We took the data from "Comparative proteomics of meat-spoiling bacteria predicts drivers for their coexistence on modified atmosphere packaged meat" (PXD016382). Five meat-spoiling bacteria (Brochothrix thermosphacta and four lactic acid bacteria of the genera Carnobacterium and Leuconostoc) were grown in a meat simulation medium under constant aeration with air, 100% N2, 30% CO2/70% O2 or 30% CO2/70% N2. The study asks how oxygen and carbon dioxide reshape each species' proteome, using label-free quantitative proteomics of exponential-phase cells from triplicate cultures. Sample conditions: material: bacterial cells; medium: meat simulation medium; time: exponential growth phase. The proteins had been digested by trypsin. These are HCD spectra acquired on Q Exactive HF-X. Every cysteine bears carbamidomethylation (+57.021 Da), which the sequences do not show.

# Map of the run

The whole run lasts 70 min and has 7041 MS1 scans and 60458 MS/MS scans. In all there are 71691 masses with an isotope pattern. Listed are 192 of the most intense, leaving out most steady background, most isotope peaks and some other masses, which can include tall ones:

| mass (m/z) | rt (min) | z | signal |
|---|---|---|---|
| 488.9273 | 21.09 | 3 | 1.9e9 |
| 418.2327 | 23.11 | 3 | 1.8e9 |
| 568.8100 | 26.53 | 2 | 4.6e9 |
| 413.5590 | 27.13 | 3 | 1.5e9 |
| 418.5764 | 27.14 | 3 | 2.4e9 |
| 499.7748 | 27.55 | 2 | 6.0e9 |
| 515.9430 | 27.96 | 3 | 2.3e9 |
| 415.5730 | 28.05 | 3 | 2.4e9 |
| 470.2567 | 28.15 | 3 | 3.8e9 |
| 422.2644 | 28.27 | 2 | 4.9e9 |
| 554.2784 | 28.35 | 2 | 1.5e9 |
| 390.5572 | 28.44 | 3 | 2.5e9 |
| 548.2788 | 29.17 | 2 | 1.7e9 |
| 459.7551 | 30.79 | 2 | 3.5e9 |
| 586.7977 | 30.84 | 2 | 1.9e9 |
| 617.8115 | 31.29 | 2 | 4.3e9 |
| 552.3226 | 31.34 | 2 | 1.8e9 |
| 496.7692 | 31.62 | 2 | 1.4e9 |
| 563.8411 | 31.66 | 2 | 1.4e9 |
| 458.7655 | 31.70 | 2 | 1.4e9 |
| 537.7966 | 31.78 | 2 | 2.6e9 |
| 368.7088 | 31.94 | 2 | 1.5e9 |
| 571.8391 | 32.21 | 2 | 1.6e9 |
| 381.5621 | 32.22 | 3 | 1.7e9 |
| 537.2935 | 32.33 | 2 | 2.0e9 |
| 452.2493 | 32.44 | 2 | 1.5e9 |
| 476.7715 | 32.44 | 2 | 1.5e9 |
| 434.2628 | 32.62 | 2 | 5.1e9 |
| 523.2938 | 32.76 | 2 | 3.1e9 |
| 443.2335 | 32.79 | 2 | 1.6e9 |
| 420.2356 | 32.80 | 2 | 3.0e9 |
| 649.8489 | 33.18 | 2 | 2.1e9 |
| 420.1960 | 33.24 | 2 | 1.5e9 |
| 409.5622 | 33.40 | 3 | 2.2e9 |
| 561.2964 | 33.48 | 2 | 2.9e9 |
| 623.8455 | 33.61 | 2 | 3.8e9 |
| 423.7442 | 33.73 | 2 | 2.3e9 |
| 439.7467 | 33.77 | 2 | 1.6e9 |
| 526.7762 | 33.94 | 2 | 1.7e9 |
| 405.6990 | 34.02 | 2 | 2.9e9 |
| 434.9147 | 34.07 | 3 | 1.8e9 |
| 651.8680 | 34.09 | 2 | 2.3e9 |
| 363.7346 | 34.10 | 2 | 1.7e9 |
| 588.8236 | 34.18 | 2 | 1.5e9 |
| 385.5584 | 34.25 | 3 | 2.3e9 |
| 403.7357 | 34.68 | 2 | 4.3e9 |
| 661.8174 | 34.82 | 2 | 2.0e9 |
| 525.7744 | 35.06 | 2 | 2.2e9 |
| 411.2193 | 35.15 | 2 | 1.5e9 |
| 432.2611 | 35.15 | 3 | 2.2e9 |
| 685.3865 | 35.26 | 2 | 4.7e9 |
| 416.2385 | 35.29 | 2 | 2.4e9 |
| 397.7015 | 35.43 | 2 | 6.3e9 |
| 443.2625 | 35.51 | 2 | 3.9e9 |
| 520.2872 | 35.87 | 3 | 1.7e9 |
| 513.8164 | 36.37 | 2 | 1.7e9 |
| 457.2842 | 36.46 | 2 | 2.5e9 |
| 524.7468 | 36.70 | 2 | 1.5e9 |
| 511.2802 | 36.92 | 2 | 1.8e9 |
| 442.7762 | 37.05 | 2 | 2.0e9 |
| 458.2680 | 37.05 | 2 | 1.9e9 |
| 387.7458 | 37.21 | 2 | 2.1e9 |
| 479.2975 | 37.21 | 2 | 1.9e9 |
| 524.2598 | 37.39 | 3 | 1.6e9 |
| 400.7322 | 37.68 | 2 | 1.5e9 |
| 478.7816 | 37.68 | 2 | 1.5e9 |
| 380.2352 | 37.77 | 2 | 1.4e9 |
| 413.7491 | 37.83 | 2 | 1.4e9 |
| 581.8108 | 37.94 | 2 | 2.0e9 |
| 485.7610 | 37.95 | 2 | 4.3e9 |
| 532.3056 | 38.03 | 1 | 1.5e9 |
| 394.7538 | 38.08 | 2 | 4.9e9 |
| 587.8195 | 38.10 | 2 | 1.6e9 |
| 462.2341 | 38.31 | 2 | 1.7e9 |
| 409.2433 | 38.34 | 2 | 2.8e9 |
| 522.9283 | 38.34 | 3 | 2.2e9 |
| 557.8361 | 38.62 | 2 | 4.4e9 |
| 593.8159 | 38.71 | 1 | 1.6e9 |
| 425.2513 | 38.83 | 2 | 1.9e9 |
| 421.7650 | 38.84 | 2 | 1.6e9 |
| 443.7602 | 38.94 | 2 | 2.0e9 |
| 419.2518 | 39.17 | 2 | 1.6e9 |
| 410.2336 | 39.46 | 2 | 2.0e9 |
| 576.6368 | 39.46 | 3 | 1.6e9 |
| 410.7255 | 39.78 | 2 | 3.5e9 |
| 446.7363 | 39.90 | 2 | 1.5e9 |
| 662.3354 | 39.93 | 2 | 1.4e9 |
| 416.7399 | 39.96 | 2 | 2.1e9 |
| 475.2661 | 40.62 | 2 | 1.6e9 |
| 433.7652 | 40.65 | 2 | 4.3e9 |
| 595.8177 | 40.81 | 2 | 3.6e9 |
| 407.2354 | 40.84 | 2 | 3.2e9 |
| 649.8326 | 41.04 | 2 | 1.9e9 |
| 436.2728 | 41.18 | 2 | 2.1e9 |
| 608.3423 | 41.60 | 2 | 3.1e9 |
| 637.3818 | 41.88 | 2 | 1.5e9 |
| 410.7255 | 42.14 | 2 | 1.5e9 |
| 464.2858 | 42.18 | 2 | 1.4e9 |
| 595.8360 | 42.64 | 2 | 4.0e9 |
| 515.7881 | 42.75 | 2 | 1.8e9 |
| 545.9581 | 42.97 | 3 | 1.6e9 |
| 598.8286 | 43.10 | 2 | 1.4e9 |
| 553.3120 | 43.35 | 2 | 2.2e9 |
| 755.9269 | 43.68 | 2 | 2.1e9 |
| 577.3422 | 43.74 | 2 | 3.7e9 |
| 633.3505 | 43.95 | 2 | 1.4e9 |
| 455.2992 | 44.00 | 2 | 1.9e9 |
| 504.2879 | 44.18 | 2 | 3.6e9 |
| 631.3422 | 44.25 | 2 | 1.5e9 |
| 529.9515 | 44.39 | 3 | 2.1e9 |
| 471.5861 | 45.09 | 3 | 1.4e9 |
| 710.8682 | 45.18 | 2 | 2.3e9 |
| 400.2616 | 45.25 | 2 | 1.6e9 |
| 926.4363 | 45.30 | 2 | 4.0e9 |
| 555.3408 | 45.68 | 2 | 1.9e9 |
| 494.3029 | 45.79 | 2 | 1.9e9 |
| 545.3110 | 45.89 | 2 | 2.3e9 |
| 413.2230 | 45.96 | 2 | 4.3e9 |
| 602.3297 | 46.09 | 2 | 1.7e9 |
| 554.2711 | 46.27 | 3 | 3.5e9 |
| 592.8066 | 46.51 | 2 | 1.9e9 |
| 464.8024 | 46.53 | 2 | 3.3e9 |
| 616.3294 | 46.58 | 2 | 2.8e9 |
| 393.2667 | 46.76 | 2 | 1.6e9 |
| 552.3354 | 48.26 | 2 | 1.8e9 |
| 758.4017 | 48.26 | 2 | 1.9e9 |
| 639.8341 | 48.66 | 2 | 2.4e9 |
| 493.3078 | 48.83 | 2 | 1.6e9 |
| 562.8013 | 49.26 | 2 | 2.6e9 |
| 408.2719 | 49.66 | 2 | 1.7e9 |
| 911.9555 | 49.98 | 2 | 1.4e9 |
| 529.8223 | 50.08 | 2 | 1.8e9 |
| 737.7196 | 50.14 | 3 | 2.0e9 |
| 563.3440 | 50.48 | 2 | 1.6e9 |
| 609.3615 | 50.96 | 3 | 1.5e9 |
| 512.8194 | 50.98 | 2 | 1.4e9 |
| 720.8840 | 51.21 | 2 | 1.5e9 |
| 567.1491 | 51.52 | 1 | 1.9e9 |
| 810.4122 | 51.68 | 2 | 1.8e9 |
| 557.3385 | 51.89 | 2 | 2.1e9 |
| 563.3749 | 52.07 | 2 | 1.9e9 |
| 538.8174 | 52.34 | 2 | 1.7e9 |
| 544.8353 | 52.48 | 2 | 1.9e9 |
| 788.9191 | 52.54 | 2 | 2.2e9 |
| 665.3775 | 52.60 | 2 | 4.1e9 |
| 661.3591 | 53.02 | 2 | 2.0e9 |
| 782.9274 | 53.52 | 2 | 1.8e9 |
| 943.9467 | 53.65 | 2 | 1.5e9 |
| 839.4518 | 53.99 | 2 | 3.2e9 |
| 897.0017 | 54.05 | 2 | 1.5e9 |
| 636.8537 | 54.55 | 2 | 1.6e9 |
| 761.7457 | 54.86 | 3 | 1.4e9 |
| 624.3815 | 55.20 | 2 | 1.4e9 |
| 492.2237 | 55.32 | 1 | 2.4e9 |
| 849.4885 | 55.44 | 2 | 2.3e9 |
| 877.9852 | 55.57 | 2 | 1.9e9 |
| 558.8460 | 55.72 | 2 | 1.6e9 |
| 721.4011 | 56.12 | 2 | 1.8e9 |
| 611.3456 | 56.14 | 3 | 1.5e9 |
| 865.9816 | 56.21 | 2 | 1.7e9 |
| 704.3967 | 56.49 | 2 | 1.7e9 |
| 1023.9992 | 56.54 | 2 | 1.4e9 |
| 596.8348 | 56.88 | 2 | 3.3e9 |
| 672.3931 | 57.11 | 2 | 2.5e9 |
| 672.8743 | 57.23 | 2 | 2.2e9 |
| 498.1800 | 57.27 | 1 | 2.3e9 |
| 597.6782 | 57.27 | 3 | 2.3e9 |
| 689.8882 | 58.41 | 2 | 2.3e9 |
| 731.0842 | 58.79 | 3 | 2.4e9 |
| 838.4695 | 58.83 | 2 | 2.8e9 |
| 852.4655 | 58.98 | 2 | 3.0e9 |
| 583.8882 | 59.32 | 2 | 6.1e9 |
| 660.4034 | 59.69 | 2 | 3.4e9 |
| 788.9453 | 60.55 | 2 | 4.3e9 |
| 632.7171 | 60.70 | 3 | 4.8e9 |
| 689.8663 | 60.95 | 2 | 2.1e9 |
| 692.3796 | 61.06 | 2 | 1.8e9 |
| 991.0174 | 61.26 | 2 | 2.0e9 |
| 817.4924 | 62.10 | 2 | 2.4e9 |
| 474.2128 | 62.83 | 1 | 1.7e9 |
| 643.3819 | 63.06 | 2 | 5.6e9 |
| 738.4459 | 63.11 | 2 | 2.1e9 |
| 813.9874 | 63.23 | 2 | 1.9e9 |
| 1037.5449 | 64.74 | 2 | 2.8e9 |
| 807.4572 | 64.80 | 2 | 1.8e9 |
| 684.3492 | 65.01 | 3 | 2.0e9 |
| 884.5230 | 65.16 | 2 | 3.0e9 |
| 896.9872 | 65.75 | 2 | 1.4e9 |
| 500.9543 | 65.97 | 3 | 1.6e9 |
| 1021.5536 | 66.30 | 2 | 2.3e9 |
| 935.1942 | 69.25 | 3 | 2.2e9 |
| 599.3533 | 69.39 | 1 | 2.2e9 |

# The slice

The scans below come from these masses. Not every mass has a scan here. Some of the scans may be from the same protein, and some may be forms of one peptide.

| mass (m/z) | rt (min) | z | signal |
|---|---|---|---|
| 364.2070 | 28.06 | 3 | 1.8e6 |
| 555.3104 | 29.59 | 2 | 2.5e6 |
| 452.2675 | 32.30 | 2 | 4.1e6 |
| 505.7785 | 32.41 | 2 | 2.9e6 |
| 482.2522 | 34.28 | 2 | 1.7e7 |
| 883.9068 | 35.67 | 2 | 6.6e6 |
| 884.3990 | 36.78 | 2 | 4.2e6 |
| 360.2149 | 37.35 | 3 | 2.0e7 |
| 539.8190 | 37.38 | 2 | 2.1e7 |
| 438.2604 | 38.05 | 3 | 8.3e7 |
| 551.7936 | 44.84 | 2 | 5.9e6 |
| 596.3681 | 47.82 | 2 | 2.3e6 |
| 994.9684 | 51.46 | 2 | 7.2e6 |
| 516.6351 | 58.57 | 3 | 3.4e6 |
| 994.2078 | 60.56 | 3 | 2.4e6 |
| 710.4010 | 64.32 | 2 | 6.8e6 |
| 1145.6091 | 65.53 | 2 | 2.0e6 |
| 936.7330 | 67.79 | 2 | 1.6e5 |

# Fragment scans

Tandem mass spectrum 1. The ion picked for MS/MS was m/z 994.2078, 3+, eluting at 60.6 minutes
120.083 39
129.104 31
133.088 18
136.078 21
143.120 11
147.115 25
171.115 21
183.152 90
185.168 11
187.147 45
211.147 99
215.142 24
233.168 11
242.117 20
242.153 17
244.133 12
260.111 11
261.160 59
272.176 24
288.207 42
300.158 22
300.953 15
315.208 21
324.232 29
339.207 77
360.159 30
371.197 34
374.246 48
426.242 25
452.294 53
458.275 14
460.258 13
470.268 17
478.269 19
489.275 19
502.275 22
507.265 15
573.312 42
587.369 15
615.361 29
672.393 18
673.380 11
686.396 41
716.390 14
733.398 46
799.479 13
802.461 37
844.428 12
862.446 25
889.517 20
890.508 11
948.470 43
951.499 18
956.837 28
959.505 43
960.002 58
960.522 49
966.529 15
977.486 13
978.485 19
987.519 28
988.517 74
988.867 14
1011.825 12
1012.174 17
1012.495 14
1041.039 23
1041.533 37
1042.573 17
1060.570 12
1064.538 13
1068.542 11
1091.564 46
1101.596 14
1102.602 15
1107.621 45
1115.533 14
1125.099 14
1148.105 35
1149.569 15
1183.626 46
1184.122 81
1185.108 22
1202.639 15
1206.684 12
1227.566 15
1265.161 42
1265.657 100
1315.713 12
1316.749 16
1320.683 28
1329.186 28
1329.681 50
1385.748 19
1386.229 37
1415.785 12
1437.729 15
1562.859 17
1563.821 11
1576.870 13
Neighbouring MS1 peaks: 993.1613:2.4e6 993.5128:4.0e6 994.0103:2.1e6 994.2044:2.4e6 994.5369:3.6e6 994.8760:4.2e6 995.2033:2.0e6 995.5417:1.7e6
Marked peaks:
y1 +K 147.115
y2 +N 261.160
y3 +L 374.246
y4 +D 489.275
y6 +PF 733.398
y7 +E 862.446
y10 +SYD 1227.566
y12 +PI 1437.729
y16²⁺ 959.505
y17²⁺ +Y 1041.039
y18²⁺ +T 1091.564
y19²⁺ +L 1148.105
y20²⁺ +A 1183.626
y21²⁺ +Y 1265.161
y22²⁺ +Q 1329.186
b2 +LP 211.147
b3 +I 324.232
b4 +Q 452.294
b5 +Y 615.361
b6 +A 686.396
b7 +L 799.479
y1-H2O 129.104
y2-NH3 244.133
y7-H2O 844.428
y22-NH3²⁺ 1320.683
a2 183.152
p-NH3³⁺ 988.517
int PIQ 339.207
int PFD 360.159
int PIQY 502.275
int PIQYA 573.312
F immonium 120.083
Y immonium 136.078
y16²⁺ iso1 960.002
y17²⁺ iso1 1041.533
y20²⁺ iso1 1184.122
y21²⁺ iso1 1265.657
y22²⁺ iso1 1329.681
Candidates, best first:
- LPIQYALTYPNRLPISYDEPFDLNK, probability 0.90

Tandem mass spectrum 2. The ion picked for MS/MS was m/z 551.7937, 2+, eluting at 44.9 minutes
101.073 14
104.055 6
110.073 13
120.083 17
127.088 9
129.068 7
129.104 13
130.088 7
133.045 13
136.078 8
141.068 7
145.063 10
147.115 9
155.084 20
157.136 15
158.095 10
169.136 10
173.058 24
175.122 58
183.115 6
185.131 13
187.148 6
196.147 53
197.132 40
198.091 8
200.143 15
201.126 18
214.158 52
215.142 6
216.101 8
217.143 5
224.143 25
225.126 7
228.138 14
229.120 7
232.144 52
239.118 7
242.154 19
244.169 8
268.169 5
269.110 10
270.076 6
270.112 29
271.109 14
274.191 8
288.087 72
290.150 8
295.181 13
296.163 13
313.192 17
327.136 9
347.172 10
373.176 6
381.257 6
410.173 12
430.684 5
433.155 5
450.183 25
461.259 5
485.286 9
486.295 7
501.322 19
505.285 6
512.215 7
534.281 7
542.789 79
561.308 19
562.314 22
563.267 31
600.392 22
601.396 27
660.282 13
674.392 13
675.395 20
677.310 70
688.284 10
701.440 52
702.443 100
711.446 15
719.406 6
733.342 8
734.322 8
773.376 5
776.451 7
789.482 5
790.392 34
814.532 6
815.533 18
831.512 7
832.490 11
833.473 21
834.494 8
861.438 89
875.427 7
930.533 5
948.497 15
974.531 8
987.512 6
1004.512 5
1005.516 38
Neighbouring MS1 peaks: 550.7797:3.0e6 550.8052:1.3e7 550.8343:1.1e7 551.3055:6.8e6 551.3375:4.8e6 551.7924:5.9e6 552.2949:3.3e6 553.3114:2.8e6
Marked peaks:
y1 +R 175.122
y2 +D 290.150
y3 +C 450.183
y4 +L 563.267
y5 +N 677.310
y6 +L 790.392
y7 +A 861.438
y8 +L 974.531
b2 +QL 242.154
b3 +A 313.192
y1-NH3 158.095
y3-NH3 433.155
y5-NH3 660.282
y6-NH3 773.376
b2-H2O 224.143
b2-NH3 225.126
b3-H2O 295.181
b3-NH3 296.163
a1 101.073
a2 214.158
p-H2O²⁺ 542.789
C(cam) immonium 133.045
Candidates, best first:
- QLALNLCDR, probability 0.99
Looks chimeric with: DGDITVNIVR, charge 2, m/z 551.31; its peaks: b2 173.058, y2 274.191, b3 288.087, y4 501.322, y5 600.392, y6 701.440

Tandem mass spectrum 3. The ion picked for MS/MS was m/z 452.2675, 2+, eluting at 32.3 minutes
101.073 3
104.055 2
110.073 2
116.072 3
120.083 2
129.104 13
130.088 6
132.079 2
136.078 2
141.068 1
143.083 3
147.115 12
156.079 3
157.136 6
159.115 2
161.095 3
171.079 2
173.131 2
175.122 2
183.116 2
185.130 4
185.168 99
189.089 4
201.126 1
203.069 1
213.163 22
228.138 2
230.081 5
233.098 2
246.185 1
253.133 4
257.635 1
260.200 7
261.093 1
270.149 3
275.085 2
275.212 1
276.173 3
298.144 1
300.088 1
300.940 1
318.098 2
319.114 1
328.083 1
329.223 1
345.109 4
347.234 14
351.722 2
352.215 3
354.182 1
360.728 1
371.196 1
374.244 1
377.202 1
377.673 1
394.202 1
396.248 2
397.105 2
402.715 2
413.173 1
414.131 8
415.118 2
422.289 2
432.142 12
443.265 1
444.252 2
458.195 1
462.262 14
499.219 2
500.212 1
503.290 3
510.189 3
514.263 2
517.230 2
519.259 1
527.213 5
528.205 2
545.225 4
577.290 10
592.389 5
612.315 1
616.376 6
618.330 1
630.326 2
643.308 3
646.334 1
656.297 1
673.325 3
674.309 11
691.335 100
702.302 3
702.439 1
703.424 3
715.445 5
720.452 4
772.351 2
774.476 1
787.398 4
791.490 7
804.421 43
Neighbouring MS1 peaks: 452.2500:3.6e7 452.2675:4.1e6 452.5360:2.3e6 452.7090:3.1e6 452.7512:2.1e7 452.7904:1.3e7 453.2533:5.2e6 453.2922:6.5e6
Marked peaks:
y1 +K 147.115
y2 +V 246.185
y3 +Q 374.244
y4 +E 503.290
y5 +I 616.376
y6 +V 715.445
b2 +ST 189.089
y1-H2O 129.104
y1-NH3 130.088
b2-H2O 171.079
b3-H2O 270.149
a2 161.095
p-H2O²⁺ 443.265
Q immonium 101.073
Candidates, best first:
- STVIEQVK, probability 0.90
Looks chimeric with: VLNDDSLK, charge 2, m/z 452.25; its peaks: b2 213.163, y2 260.200, y3 347.234, y4 462.262, y5 577.290, y6 691.335, y7 804.421

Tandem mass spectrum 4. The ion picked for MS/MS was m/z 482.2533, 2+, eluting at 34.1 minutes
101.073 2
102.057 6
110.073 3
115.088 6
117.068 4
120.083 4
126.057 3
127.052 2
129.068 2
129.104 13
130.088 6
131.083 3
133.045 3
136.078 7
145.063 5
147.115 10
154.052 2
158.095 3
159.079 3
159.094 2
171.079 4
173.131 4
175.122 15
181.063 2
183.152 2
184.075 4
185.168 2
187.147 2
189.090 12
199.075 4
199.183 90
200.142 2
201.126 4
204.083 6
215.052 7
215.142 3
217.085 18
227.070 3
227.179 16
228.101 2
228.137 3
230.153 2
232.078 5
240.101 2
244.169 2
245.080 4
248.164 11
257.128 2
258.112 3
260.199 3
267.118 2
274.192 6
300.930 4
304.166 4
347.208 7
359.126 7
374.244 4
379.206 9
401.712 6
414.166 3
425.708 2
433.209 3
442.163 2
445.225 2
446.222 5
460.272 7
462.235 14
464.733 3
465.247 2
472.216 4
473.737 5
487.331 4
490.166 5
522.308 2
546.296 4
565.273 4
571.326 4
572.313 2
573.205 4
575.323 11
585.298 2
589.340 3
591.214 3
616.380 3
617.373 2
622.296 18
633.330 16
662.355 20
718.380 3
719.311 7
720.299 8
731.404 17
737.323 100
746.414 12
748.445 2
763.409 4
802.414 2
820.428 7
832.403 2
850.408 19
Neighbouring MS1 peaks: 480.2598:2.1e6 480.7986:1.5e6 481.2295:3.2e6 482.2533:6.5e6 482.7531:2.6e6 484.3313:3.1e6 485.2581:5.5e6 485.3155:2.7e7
Marked peaks:
y1 +K 147.115
y2 +T 248.164
y3 +M 379.206
y5 +GE 565.273
y6 +G 622.296
y7 +N[+0.9840] 737.323
y8 +L 850.408
y8²⁺ 425.708
b2 +LL 227.179
b6 585.298
y1-H2O 129.104
y1-NH3 130.088
y2-H2O 230.153
y7-H2O 719.311
y7-NH3 720.299
y8-H2O 832.403
a2 199.183
p-NH3²⁺ 473.737
int N[+0.9840]GGE 359.126
E immonium 102.057
Candidates, best first:
- LLN[+0.9840]GGEMTK, probability 0.99

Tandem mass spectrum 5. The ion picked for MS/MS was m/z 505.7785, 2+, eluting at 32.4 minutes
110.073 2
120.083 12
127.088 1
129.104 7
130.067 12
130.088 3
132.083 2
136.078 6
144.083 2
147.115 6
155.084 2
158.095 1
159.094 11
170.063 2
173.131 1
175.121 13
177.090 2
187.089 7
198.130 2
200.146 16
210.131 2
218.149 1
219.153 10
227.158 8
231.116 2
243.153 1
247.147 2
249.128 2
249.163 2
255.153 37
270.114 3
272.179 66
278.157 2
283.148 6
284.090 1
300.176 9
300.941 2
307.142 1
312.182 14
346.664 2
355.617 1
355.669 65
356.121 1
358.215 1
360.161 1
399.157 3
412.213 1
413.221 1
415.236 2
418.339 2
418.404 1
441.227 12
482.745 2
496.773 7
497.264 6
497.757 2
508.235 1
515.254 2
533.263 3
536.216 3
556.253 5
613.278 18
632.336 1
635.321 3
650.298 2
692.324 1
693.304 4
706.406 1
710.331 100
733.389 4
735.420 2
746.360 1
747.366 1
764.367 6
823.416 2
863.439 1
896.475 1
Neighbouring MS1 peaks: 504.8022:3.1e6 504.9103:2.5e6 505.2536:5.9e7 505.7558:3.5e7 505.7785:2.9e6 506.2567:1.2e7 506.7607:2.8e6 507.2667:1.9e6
Marked peaks:
y1 +K 147.115
y2 +M 278.157
y4 +ET 508.235
y6 +KV 735.420
b5 632.336
b6 +T 733.389
y1-H2O 129.104
y1-NH3 130.088
b4-H2O²⁺ 243.153
p-H2O²⁺ 496.773
p-NH3²⁺ 497.264
F immonium 120.083
Candidates, best first:
- QFKVETMK, probability 0.90
Looks chimeric with: WLPGDEHR, charge 2, m/z 505.25; its peaks: y1 175.121, y2 312.182, y3 441.227, y4 556.253, y5 613.278, y6 710.331, y7 823.416

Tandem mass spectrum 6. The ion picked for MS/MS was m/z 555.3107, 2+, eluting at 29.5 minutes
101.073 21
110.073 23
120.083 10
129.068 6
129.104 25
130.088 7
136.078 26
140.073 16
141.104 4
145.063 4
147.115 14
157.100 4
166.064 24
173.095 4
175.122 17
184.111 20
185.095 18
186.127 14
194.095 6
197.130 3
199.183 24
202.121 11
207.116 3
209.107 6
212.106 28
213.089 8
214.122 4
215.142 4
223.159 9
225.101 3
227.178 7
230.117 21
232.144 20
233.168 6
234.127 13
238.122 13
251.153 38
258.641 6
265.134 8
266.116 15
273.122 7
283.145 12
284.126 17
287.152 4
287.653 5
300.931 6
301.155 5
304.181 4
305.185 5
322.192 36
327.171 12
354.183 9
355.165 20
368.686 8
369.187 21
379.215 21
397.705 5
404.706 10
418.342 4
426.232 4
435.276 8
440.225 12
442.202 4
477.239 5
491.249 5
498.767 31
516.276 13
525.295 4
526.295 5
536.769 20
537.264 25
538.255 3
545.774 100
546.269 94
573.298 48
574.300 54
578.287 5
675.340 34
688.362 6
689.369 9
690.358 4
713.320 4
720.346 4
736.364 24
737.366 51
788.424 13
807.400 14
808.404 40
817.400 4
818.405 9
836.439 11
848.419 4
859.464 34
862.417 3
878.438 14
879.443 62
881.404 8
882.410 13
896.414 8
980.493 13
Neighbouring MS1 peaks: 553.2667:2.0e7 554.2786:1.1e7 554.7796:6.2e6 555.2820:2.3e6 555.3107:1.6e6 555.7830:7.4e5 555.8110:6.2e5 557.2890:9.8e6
Marked peaks:
y1 +R 175.122
y6 788.424
b2 +HA 209.107
b3 +I 322.192
b7 807.400
b3-H2O 304.181
b6-H2O 675.340
H immonium 110.073
F immonium 120.083
Candidates, best first:
- HAIHSFNKR, probability 0.30
Looks chimeric with: QTAAYGHFGR, charge 2, m/z 554.28; its peaks: b2 230.117, y2 232.144, b3 301.155, y3 379.215, y4 516.276, y5 573.298, y6 736.364, y8 878.438

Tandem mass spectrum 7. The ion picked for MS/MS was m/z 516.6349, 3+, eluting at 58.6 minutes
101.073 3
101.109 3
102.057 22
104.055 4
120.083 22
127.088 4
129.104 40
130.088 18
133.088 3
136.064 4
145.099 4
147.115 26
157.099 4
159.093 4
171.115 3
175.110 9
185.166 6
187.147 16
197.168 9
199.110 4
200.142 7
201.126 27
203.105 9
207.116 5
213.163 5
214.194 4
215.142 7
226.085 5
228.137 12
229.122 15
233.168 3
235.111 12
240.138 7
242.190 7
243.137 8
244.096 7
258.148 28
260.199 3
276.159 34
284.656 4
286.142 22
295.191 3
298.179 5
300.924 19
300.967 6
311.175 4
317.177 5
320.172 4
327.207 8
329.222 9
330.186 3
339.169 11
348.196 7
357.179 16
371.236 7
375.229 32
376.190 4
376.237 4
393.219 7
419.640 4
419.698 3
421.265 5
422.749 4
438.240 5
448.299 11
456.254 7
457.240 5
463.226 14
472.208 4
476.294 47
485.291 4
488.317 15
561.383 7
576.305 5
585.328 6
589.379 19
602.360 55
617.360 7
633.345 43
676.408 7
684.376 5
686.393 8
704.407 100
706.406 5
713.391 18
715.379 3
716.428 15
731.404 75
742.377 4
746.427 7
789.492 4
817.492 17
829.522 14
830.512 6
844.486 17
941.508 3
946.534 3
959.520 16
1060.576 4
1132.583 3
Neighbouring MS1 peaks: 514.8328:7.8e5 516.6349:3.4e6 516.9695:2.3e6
Marked peaks:
y1 +K 147.115
y2 +E 276.159
y3 +V 375.229
y4 +L 488.317
y5 +N 602.360
y6 +E 731.404
y7 +I 844.486
y7²⁺ 422.749
y8 +D 959.520
b2 +KI 242.190
b3 +S 329.222
b4 +F 476.294
b5 +L 589.379
b5²⁺ 295.191
b6 +D 704.407
b7 +I 817.492
b8 +E 946.534
b9 +N 1060.576
y1-H2O 129.104
y1-NH3 130.088
y2-H2O 258.148
y5-NH3 585.328
y6-H2O 713.391
y8-H2O 941.508
b6-H2O 686.393
a1 101.109
a2 214.194
a4 448.299
a5 561.383
a6 676.408
a7 789.492
int LV-CO 185.166
int NL-CO 200.142
int IS 201.126
int SF-CO 207.116
int LV 213.163
int IE-CO 215.142
int EN-H2O 226.085
int NL 228.137
int LD 229.122
int SF 235.111
int IE 243.137
int EN 244.096
int NLV 327.207
int ISF-H2O 330.186
int IEN-H2O 339.169
int ISF 348.196
int IEN 357.179
int FLD 376.190
int ENLV 456.254
int SFLD 463.226
int DIEN 472.208
E immonium 102.057
F immonium 120.083
Candidates, best first:
- KISFLDIENLVEK, probability 0.99

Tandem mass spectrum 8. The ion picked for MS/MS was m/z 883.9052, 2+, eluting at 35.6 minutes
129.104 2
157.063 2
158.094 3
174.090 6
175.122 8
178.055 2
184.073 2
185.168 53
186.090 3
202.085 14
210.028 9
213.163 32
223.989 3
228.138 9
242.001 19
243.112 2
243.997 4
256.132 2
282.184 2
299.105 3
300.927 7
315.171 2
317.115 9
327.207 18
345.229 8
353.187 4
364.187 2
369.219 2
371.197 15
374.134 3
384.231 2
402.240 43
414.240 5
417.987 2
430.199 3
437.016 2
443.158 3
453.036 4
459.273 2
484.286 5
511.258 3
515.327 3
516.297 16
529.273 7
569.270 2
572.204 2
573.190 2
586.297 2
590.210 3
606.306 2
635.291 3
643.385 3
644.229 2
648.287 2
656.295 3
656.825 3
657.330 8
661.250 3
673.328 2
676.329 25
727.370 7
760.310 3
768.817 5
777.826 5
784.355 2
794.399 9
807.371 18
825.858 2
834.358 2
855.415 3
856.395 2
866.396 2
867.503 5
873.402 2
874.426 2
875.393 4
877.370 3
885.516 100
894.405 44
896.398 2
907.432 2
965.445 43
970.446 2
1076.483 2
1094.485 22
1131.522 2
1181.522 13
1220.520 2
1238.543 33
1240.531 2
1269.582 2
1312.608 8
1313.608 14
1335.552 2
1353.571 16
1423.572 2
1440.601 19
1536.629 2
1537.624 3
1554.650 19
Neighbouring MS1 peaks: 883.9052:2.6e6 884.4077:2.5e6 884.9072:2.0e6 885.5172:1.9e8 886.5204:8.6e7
Marked peaks:
y1 +R 175.122
y3 +GL 345.229
y4 +N 459.273
y5 +G 516.297
y6 +C 676.329
y7 +M 807.371
y8 +S 894.405
y9 +A 965.445
y10 +E 1094.485
y11 +S 1181.522
y12 +G 1238.543
y13 +D 1353.571
y14 +S 1440.601
y15 +N 1554.650
y15²⁺ 777.826
b2 +VI 213.163
b3 +N 327.207
b4 +S 414.240
b5 +D 529.273
b6 +G 586.297
b7 +S 673.328
b9 +EA 873.402
y1-NH3 158.094
y8-NH3 877.370
y10-H2O 1076.483
y12-H2O 1220.520
y13-H2O 1335.552
y14-NH3 1423.572
y15-H2O 1536.629
y15-NH3 1537.624
y15-H2O²⁺ 768.817
y16-NH3²⁺ 825.858
b5-H2O 511.258
b6-NH3 569.270
b7-NH3 656.295
b8-H2O 784.355
a2 185.168
p-NH3²⁺ 875.393
int NS-CO 174.090
int NS-H2O 184.073
int NS 202.085
int IN 228.138
int NSD-H2O 299.105
int INS 315.171
int NSD 317.115
int NSDG 374.134
int INSD 430.199
Candidates, best first:
- VINSDGSEASMCGNGLR, probability 0.99

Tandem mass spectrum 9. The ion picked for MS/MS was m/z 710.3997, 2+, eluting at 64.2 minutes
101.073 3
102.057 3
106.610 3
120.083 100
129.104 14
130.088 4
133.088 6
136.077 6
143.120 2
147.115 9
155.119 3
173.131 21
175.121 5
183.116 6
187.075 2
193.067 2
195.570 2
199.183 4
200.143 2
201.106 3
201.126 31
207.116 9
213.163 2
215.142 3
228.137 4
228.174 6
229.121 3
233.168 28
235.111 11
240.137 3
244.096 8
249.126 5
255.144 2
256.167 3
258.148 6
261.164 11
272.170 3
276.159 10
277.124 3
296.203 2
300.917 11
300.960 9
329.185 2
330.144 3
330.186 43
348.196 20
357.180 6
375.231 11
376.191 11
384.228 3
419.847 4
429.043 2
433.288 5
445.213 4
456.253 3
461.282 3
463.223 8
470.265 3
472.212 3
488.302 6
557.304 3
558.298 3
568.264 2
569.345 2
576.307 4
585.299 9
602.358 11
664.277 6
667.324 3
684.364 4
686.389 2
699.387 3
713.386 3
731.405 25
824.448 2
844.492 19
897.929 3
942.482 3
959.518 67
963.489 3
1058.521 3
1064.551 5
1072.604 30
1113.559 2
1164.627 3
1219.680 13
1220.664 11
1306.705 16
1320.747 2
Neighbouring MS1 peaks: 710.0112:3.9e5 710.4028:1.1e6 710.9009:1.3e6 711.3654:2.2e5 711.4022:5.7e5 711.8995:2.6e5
Compared with scan 7, the neutral mass is about 128.10 Da lighter. Shared peaks include scan 7's y1, y2, y3, y5, y6, y7 and y8. Shifted by that mass: that scan's b3 to 201.126 (b2 here), b4 to 348.196 (b3 here), b5 to 461.282 (b4 here), b6 to 576.307 (b5 here).
Marked peaks:
y1 +K 147.115
y2 +E 276.159
y3 +V 375.231
y5 +NL 602.358
y6 +E 731.405
y7 +I 844.492
y8 +D 959.518
y9 +L 1072.604
y10 +F 1219.680
y11 +S 1306.705
b2 +IS 201.126
b3 +F 348.196
b4 +L 461.282
b5 +D 576.307
y1-H2O 129.104
y1-NH3 130.088
y2-H2O 258.148
y6-H2O 713.386
y8-NH3 942.482
b2-H2O 183.116
b3-H2O 330.186
b5-H2O 558.298
a2 173.131
a4 433.288
int NL-CO 200.143
int SF-CO 207.116
int LV 213.163
int NL 228.137
int LD 229.121
int FL-CO 233.168
int SF 235.111
int EN 244.096
int FL 261.164
int IEN 357.180
int FLD 376.191
int ENLV 456.253
int SFLD 463.223
int IENL 470.265
int DIEN 472.212
E immonium 102.057
F immonium 120.083
Candidates, best first:
- ISFLDIENLVEK, probability 0.99

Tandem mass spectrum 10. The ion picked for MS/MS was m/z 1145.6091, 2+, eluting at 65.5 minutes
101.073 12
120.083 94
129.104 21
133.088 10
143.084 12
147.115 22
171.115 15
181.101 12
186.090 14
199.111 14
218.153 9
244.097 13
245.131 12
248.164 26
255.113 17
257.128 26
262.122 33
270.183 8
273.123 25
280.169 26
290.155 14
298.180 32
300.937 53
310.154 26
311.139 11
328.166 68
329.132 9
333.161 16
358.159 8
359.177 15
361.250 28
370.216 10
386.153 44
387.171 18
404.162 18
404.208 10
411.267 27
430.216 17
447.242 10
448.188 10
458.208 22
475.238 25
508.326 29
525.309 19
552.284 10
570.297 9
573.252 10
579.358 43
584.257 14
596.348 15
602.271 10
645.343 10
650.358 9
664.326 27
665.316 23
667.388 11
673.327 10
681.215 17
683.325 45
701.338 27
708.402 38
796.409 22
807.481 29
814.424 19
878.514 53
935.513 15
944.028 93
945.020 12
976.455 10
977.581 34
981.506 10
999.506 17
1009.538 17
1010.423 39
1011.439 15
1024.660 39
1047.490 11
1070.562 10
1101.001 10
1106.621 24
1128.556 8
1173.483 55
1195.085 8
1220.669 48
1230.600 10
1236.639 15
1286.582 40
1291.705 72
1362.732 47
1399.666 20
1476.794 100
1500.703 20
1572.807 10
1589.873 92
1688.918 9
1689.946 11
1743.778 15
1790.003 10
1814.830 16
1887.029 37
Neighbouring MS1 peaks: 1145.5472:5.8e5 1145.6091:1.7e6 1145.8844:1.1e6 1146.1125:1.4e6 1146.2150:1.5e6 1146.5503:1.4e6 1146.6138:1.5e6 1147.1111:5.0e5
Marked peaks:
y1 +K 147.115
y2 +T 248.164
y3 +L 361.250
y4 +F 508.326
y5 +A 579.358
y6 +E 708.402
y7 +V 807.481
y8 +A 878.514
y9 +V 977.581
y10 +E 1106.621
y11 +N 1220.669
y12 +A 1291.705
y13 +A 1362.732
y14 +N 1476.794
y15 +L 1589.873
y17 +TV 1790.003
y18 +P 1887.029
y18²⁺ 944.028
y19²⁺ +M 1009.538
b3 +AGG 186.090
b4 +S 273.123
b5 +M 404.162
b7 +PT 602.271
b8 +V 701.338
b9 +L 814.424
b11 +NA 999.506
y1-H2O 129.104
y18-NH3²⁺ 935.513
b4-H2O 255.113
b5-H2O 386.153
b7-H2O 584.257
b8-H2O 683.325
b9-H2O 796.409
b11-H2O 981.506
a2 101.073
int AA 143.084
int VA 171.115
int PT-H2O 181.101
int PT 199.111
int NE 244.097
int NAA 257.128
int VAV 270.183
int PTV-H2O 280.169
int PTV 298.180
int LNAA 370.216
int PTVL 411.267
int PTVLN 525.309
int PTVLNA 596.348
F immonium 120.083
Candidates, best first:
- AGGSMPTVLNAANEVAVEAFLTK, probability 0.99

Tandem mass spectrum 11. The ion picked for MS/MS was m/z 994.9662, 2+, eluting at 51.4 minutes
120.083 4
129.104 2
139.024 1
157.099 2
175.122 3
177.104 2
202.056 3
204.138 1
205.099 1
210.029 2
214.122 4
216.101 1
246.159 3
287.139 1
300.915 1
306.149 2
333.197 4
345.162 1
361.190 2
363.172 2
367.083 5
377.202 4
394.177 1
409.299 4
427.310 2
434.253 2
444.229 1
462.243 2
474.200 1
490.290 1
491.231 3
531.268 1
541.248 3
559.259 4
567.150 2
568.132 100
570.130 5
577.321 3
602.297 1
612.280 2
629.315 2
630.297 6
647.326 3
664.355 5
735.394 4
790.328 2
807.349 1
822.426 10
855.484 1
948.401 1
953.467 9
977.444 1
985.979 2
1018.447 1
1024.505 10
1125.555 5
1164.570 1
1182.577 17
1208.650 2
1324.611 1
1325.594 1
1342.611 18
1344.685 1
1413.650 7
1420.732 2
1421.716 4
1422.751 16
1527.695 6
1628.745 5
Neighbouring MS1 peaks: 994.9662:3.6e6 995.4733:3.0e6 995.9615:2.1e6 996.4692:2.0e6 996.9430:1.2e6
Marked peaks:
y1 +R 175.122
y2 +A 246.159
y3 +M 377.202
y4 +L 490.290
y5 +S 577.321
y6 +S 664.355
y7 +A 735.394
y8 +S 822.426
y9 +M 953.467
y10 +A 1024.505
y11 +T 1125.555
y12 +G 1182.577
y13 +C 1342.611
y14 +A 1413.650
y15 +N 1527.695
y16 +T 1628.745
b2 +GV 157.099
b3 +G 214.122
b4 +F 361.190
b5 +T 462.243
b7 +NA 647.326
y12-H2O 1164.570
y13-H2O 1324.611
b5-H2O 444.229
b6-NH3 559.259
b7-H2O 629.315
b7-NH3 630.297
b8-NH3 790.328
b10-NH3 948.401
b11-H2O 1018.447
a2 129.104
a4 333.197
int GF-CO 177.104
int GF 205.099
int TN 216.101
int TNA 287.139
int GFT 306.149
int FTN-H2O 345.162
int FTN 363.172
F immonium 120.083
Candidates, best first:
- GVGFTNACGTAMSASSLMAR, probability 0.99

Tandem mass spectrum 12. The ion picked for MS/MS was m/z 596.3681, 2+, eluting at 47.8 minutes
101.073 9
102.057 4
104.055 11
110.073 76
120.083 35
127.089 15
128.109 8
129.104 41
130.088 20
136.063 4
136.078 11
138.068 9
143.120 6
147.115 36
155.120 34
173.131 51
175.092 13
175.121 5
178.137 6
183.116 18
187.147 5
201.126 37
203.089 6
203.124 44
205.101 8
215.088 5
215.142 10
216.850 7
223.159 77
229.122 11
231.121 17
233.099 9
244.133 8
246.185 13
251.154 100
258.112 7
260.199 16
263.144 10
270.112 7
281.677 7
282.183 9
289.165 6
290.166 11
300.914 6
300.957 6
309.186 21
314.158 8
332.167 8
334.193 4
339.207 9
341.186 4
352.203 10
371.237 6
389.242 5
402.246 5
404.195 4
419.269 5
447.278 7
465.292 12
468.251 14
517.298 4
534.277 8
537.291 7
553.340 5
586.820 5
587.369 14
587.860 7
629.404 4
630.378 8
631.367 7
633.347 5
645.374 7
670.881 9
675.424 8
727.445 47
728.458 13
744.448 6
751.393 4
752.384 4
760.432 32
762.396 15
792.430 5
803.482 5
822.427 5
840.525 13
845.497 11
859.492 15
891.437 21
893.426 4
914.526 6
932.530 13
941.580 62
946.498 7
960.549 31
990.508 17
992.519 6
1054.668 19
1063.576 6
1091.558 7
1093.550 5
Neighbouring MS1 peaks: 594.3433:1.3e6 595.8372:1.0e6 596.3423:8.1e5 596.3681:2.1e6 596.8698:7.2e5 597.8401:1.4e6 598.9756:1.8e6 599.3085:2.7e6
Marked peaks:
y1 +K 147.115
y2 +I 260.199
y3 +E 389.242
y4 +Q 517.298
y5 +L 630.378
y6 +P 727.445
y7 +L 840.525
y8 +T 941.580
y9 +L 1054.668
b2 +HL 251.154
b3 +T 352.203
b4 +L 465.292
b5²⁺ +P 281.677
b6 +L 675.424
b7 +Q 803.482
b7²⁺ 402.246
b8 +E 932.530
y1-H2O 129.104
y1-NH3 130.088
y3-H2O 371.237
b3-H2O 334.193
b4-H2O 447.278
b8-H2O 914.526
a2 223.159
p-H2O²⁺ 587.369
p-NH3²⁺ 587.860
int PLQ 339.207
int PLQE 468.251
Q immonium 101.073
E immonium 102.057
H immonium 110.073
Candidates, best first:
- HLTLPLQEIK, probability 0.99

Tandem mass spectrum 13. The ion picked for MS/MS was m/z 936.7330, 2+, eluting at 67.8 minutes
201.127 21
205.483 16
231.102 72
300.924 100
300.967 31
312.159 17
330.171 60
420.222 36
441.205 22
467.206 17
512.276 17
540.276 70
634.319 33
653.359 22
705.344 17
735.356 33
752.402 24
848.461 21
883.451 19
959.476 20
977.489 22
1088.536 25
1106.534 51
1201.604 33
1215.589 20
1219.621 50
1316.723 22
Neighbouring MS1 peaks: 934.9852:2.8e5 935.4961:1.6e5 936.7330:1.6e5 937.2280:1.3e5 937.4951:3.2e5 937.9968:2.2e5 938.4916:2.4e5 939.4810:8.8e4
Marked peaks: none made
Candidates, best first: no confident match

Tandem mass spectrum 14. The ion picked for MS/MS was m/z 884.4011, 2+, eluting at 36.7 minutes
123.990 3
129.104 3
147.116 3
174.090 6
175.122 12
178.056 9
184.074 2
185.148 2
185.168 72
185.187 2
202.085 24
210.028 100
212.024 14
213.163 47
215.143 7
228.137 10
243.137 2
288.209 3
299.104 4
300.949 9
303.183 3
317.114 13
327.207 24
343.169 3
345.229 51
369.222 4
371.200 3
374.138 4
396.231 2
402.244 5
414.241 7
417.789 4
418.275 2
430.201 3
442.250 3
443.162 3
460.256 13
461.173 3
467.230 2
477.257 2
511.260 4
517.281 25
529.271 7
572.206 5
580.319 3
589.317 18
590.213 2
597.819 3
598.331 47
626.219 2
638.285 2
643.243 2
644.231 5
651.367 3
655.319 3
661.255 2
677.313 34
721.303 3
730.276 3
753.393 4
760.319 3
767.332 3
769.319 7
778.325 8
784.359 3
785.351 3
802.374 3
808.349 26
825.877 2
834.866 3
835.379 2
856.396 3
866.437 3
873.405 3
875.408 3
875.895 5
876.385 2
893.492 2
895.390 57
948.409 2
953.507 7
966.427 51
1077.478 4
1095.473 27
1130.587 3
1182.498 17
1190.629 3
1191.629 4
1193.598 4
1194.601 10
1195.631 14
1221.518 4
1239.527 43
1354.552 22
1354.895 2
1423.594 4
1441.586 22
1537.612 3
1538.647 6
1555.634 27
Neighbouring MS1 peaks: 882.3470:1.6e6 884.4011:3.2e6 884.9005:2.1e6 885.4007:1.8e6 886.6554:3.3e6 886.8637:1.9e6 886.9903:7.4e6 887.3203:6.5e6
Relative to scan 8, the neutral mass is about 0.99 Da heavier. The peaks in common include scan 8's b2, b3, b4, b5, b9, y1 and y3. Shifted by that mass: scan 8's y4 to 460.256, y5 to 517.281, y6 to 677.313, y7 to 808.349, y8 to 895.390.
Marked peaks:
y1 +R 175.122
y2 +L 288.209
y3 +G 345.229
y4 +N[+0.9840] 460.256
y5 +G 517.281
y6 +C 677.313
y7 +M 808.349
y8 +S 895.390
y9 +A 966.427
y10 +E 1095.473
y11 +S 1182.498
y12 +G 1239.527
y13 +D 1354.552
y14 +S 1441.586
y14²⁺ 721.303
y15 +N 1555.634
y15²⁺ 778.325
y16²⁺ +I 834.866
b2 +VI 213.163
b3 +N 327.207
b4 +S 414.241
b5 +D 529.271
b8 +GSE 802.374
b9 +A 873.405
y4-H2O 442.250
y9-H2O 948.409
y12-H2O 1221.518
y15-H2O 1537.612
y15-H2O²⁺ 769.319
b4-H2O 396.231
b5-H2O 511.260
b7-H2O 655.319
b8-H2O 784.359
b8-NH3 785.351
a2 185.168
int NS-CO 174.090
int NS-H2O 184.074
int NS 202.085
int IN 228.137
int NSD-H2O 299.104
int NSD 317.114
int GN[+0.9840]GL 343.169
int NSDG 374.138
int INSD 430.201
Candidates, best first:
- VINSDGSEASMCGN[+0.9840]GLR, probability 0.99

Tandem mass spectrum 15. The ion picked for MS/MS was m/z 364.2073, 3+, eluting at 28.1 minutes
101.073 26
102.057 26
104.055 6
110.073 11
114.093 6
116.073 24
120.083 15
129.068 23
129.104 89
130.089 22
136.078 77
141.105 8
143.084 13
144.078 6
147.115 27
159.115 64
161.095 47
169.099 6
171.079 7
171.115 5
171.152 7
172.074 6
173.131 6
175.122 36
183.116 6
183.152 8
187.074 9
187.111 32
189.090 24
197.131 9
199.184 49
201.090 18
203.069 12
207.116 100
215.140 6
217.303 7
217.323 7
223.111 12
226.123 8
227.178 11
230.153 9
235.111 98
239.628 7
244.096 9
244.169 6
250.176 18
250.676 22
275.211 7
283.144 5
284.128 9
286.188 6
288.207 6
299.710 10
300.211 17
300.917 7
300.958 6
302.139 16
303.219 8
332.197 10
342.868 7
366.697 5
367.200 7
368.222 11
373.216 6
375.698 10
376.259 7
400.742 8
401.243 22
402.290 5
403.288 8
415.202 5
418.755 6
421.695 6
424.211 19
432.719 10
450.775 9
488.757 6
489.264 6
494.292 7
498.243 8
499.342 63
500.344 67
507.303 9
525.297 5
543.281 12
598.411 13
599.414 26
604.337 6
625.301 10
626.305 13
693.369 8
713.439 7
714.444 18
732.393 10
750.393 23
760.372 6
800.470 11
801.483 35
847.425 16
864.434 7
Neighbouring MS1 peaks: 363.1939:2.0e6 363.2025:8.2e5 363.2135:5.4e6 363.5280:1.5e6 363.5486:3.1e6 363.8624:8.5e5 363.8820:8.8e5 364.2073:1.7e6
Compared with scan 4, the neutral mass is about 127.11 Da heavier. Recurring here: that scan's b2 and y1. Moved by the same mass, divided by the ion's charge: that scan's y7 to 864.434 (y8 here), y8²⁺ to 489.264 (y9²⁺ here).
Marked peaks:
y1 +K 147.115
y2 +K 275.211
y3 +T 376.259
y4 +M 507.303
y6 +GE 693.369
y7 +G 750.393
y7²⁺ 375.698
y8 +N 864.434
y8²⁺ 432.719
y9²⁺ +L 489.264
b2 +LL 227.178
y1-H2O 129.104
y1-NH3 130.089
y7-H2O²⁺ 366.697
y8-NH3²⁺ 424.211
a2 199.184
E immonium 102.057
M immonium 104.055
Candidates, best first:
- LLNGGEMTKK, probability 0.90

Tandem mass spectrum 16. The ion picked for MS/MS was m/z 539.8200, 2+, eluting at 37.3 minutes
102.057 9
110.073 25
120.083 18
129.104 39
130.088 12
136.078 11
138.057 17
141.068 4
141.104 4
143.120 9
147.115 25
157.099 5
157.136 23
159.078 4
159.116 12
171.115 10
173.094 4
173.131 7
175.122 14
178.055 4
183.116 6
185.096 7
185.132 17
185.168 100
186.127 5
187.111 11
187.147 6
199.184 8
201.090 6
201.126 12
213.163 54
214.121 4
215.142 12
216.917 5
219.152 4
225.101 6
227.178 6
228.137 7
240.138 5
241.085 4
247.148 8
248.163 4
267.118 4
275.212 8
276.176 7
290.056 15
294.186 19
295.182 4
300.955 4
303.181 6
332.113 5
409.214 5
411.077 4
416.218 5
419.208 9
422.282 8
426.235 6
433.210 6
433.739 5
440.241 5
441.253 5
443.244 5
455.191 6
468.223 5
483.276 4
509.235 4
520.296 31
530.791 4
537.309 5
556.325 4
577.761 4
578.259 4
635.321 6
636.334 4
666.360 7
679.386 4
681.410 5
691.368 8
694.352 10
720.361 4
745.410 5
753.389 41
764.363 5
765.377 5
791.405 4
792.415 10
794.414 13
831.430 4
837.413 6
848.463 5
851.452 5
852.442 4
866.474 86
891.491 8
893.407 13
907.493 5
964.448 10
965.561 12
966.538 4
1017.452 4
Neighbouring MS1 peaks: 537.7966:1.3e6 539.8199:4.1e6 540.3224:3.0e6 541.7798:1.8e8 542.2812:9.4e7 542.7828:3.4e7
Marked peaks:
y1 +K 147.115
y2 +K 275.212
y3 +F 422.282
y4 +D 537.309
y5 +E 666.360
y6 +S 753.389
y7 +I 866.474
y7²⁺ 433.739
y8²⁺ +V 483.276
b2 +IV 213.163
y1-H2O 129.104
y1-NH3 130.088
y7-H2O 848.463
a2 185.168
int SED 332.113
E immonium 102.057
F immonium 120.083
Candidates, best first:
- IVISEDFKK, probability 0.99

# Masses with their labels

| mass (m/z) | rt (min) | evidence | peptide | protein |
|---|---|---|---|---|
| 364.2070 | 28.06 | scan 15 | LLNGGEMTKK | dapF |
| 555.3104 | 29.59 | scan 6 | HAIHSFNKR (only a guess) | Magnesium transporter CorA (A0A1D2LAU8), if the peptide is right |
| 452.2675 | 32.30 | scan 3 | STVIEQVK | dapF |
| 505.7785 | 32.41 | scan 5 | QFKVETMK | dapF |
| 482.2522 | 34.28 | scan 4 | LLN[+0.9840]GGEMTK | dapF |
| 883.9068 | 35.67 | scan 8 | VINSDGSEASMCGNGLR | dapF |
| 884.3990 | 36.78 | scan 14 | VINSDGSEASMCGN[+0.9840]GLR | dapF |
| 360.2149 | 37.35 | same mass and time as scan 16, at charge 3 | IVISEDFKK | dapF |
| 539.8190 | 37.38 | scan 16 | IVISEDFKK | dapF |
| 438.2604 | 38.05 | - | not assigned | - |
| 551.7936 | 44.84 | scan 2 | QLALNLCDR | dapF |
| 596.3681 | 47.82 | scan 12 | HLTLPLQEIK | Magnesium transporter CorA (A0A1D2LAU8) |
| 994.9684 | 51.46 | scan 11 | GVGFTNACGTAMSASSLMAR | dapF |
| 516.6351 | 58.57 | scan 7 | KISFLDIENLVEK | dxr |
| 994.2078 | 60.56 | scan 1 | LPIQYALTYPNRLPISYDEPFDLNK | dxr |
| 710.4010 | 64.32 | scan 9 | ISFLDIENLVEK | dxr |
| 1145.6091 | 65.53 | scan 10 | AGGSMPTVLNAANEVAVEAFLTK | dxr |
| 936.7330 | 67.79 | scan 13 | not assigned | - |

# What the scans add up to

- Scans 1, 7, 9 and 10: 4 peptides of 1-deoxy-D-xylulose 5-phosphate reductoisomerase (dxr, A0A1D2L3K1). These scans cover residues 263-287 and 313-348 of its 379 residues.
- Scans 2, 3, 4, 5, 8, 11, 14, 15 and 16: 8 peptides of Diaminopimelate epimerase (dapF, A0A1D2LWM3). These scans cover residues 34-42, 67-83, 97-104, 220-249 and 286-302 of its 326 residues.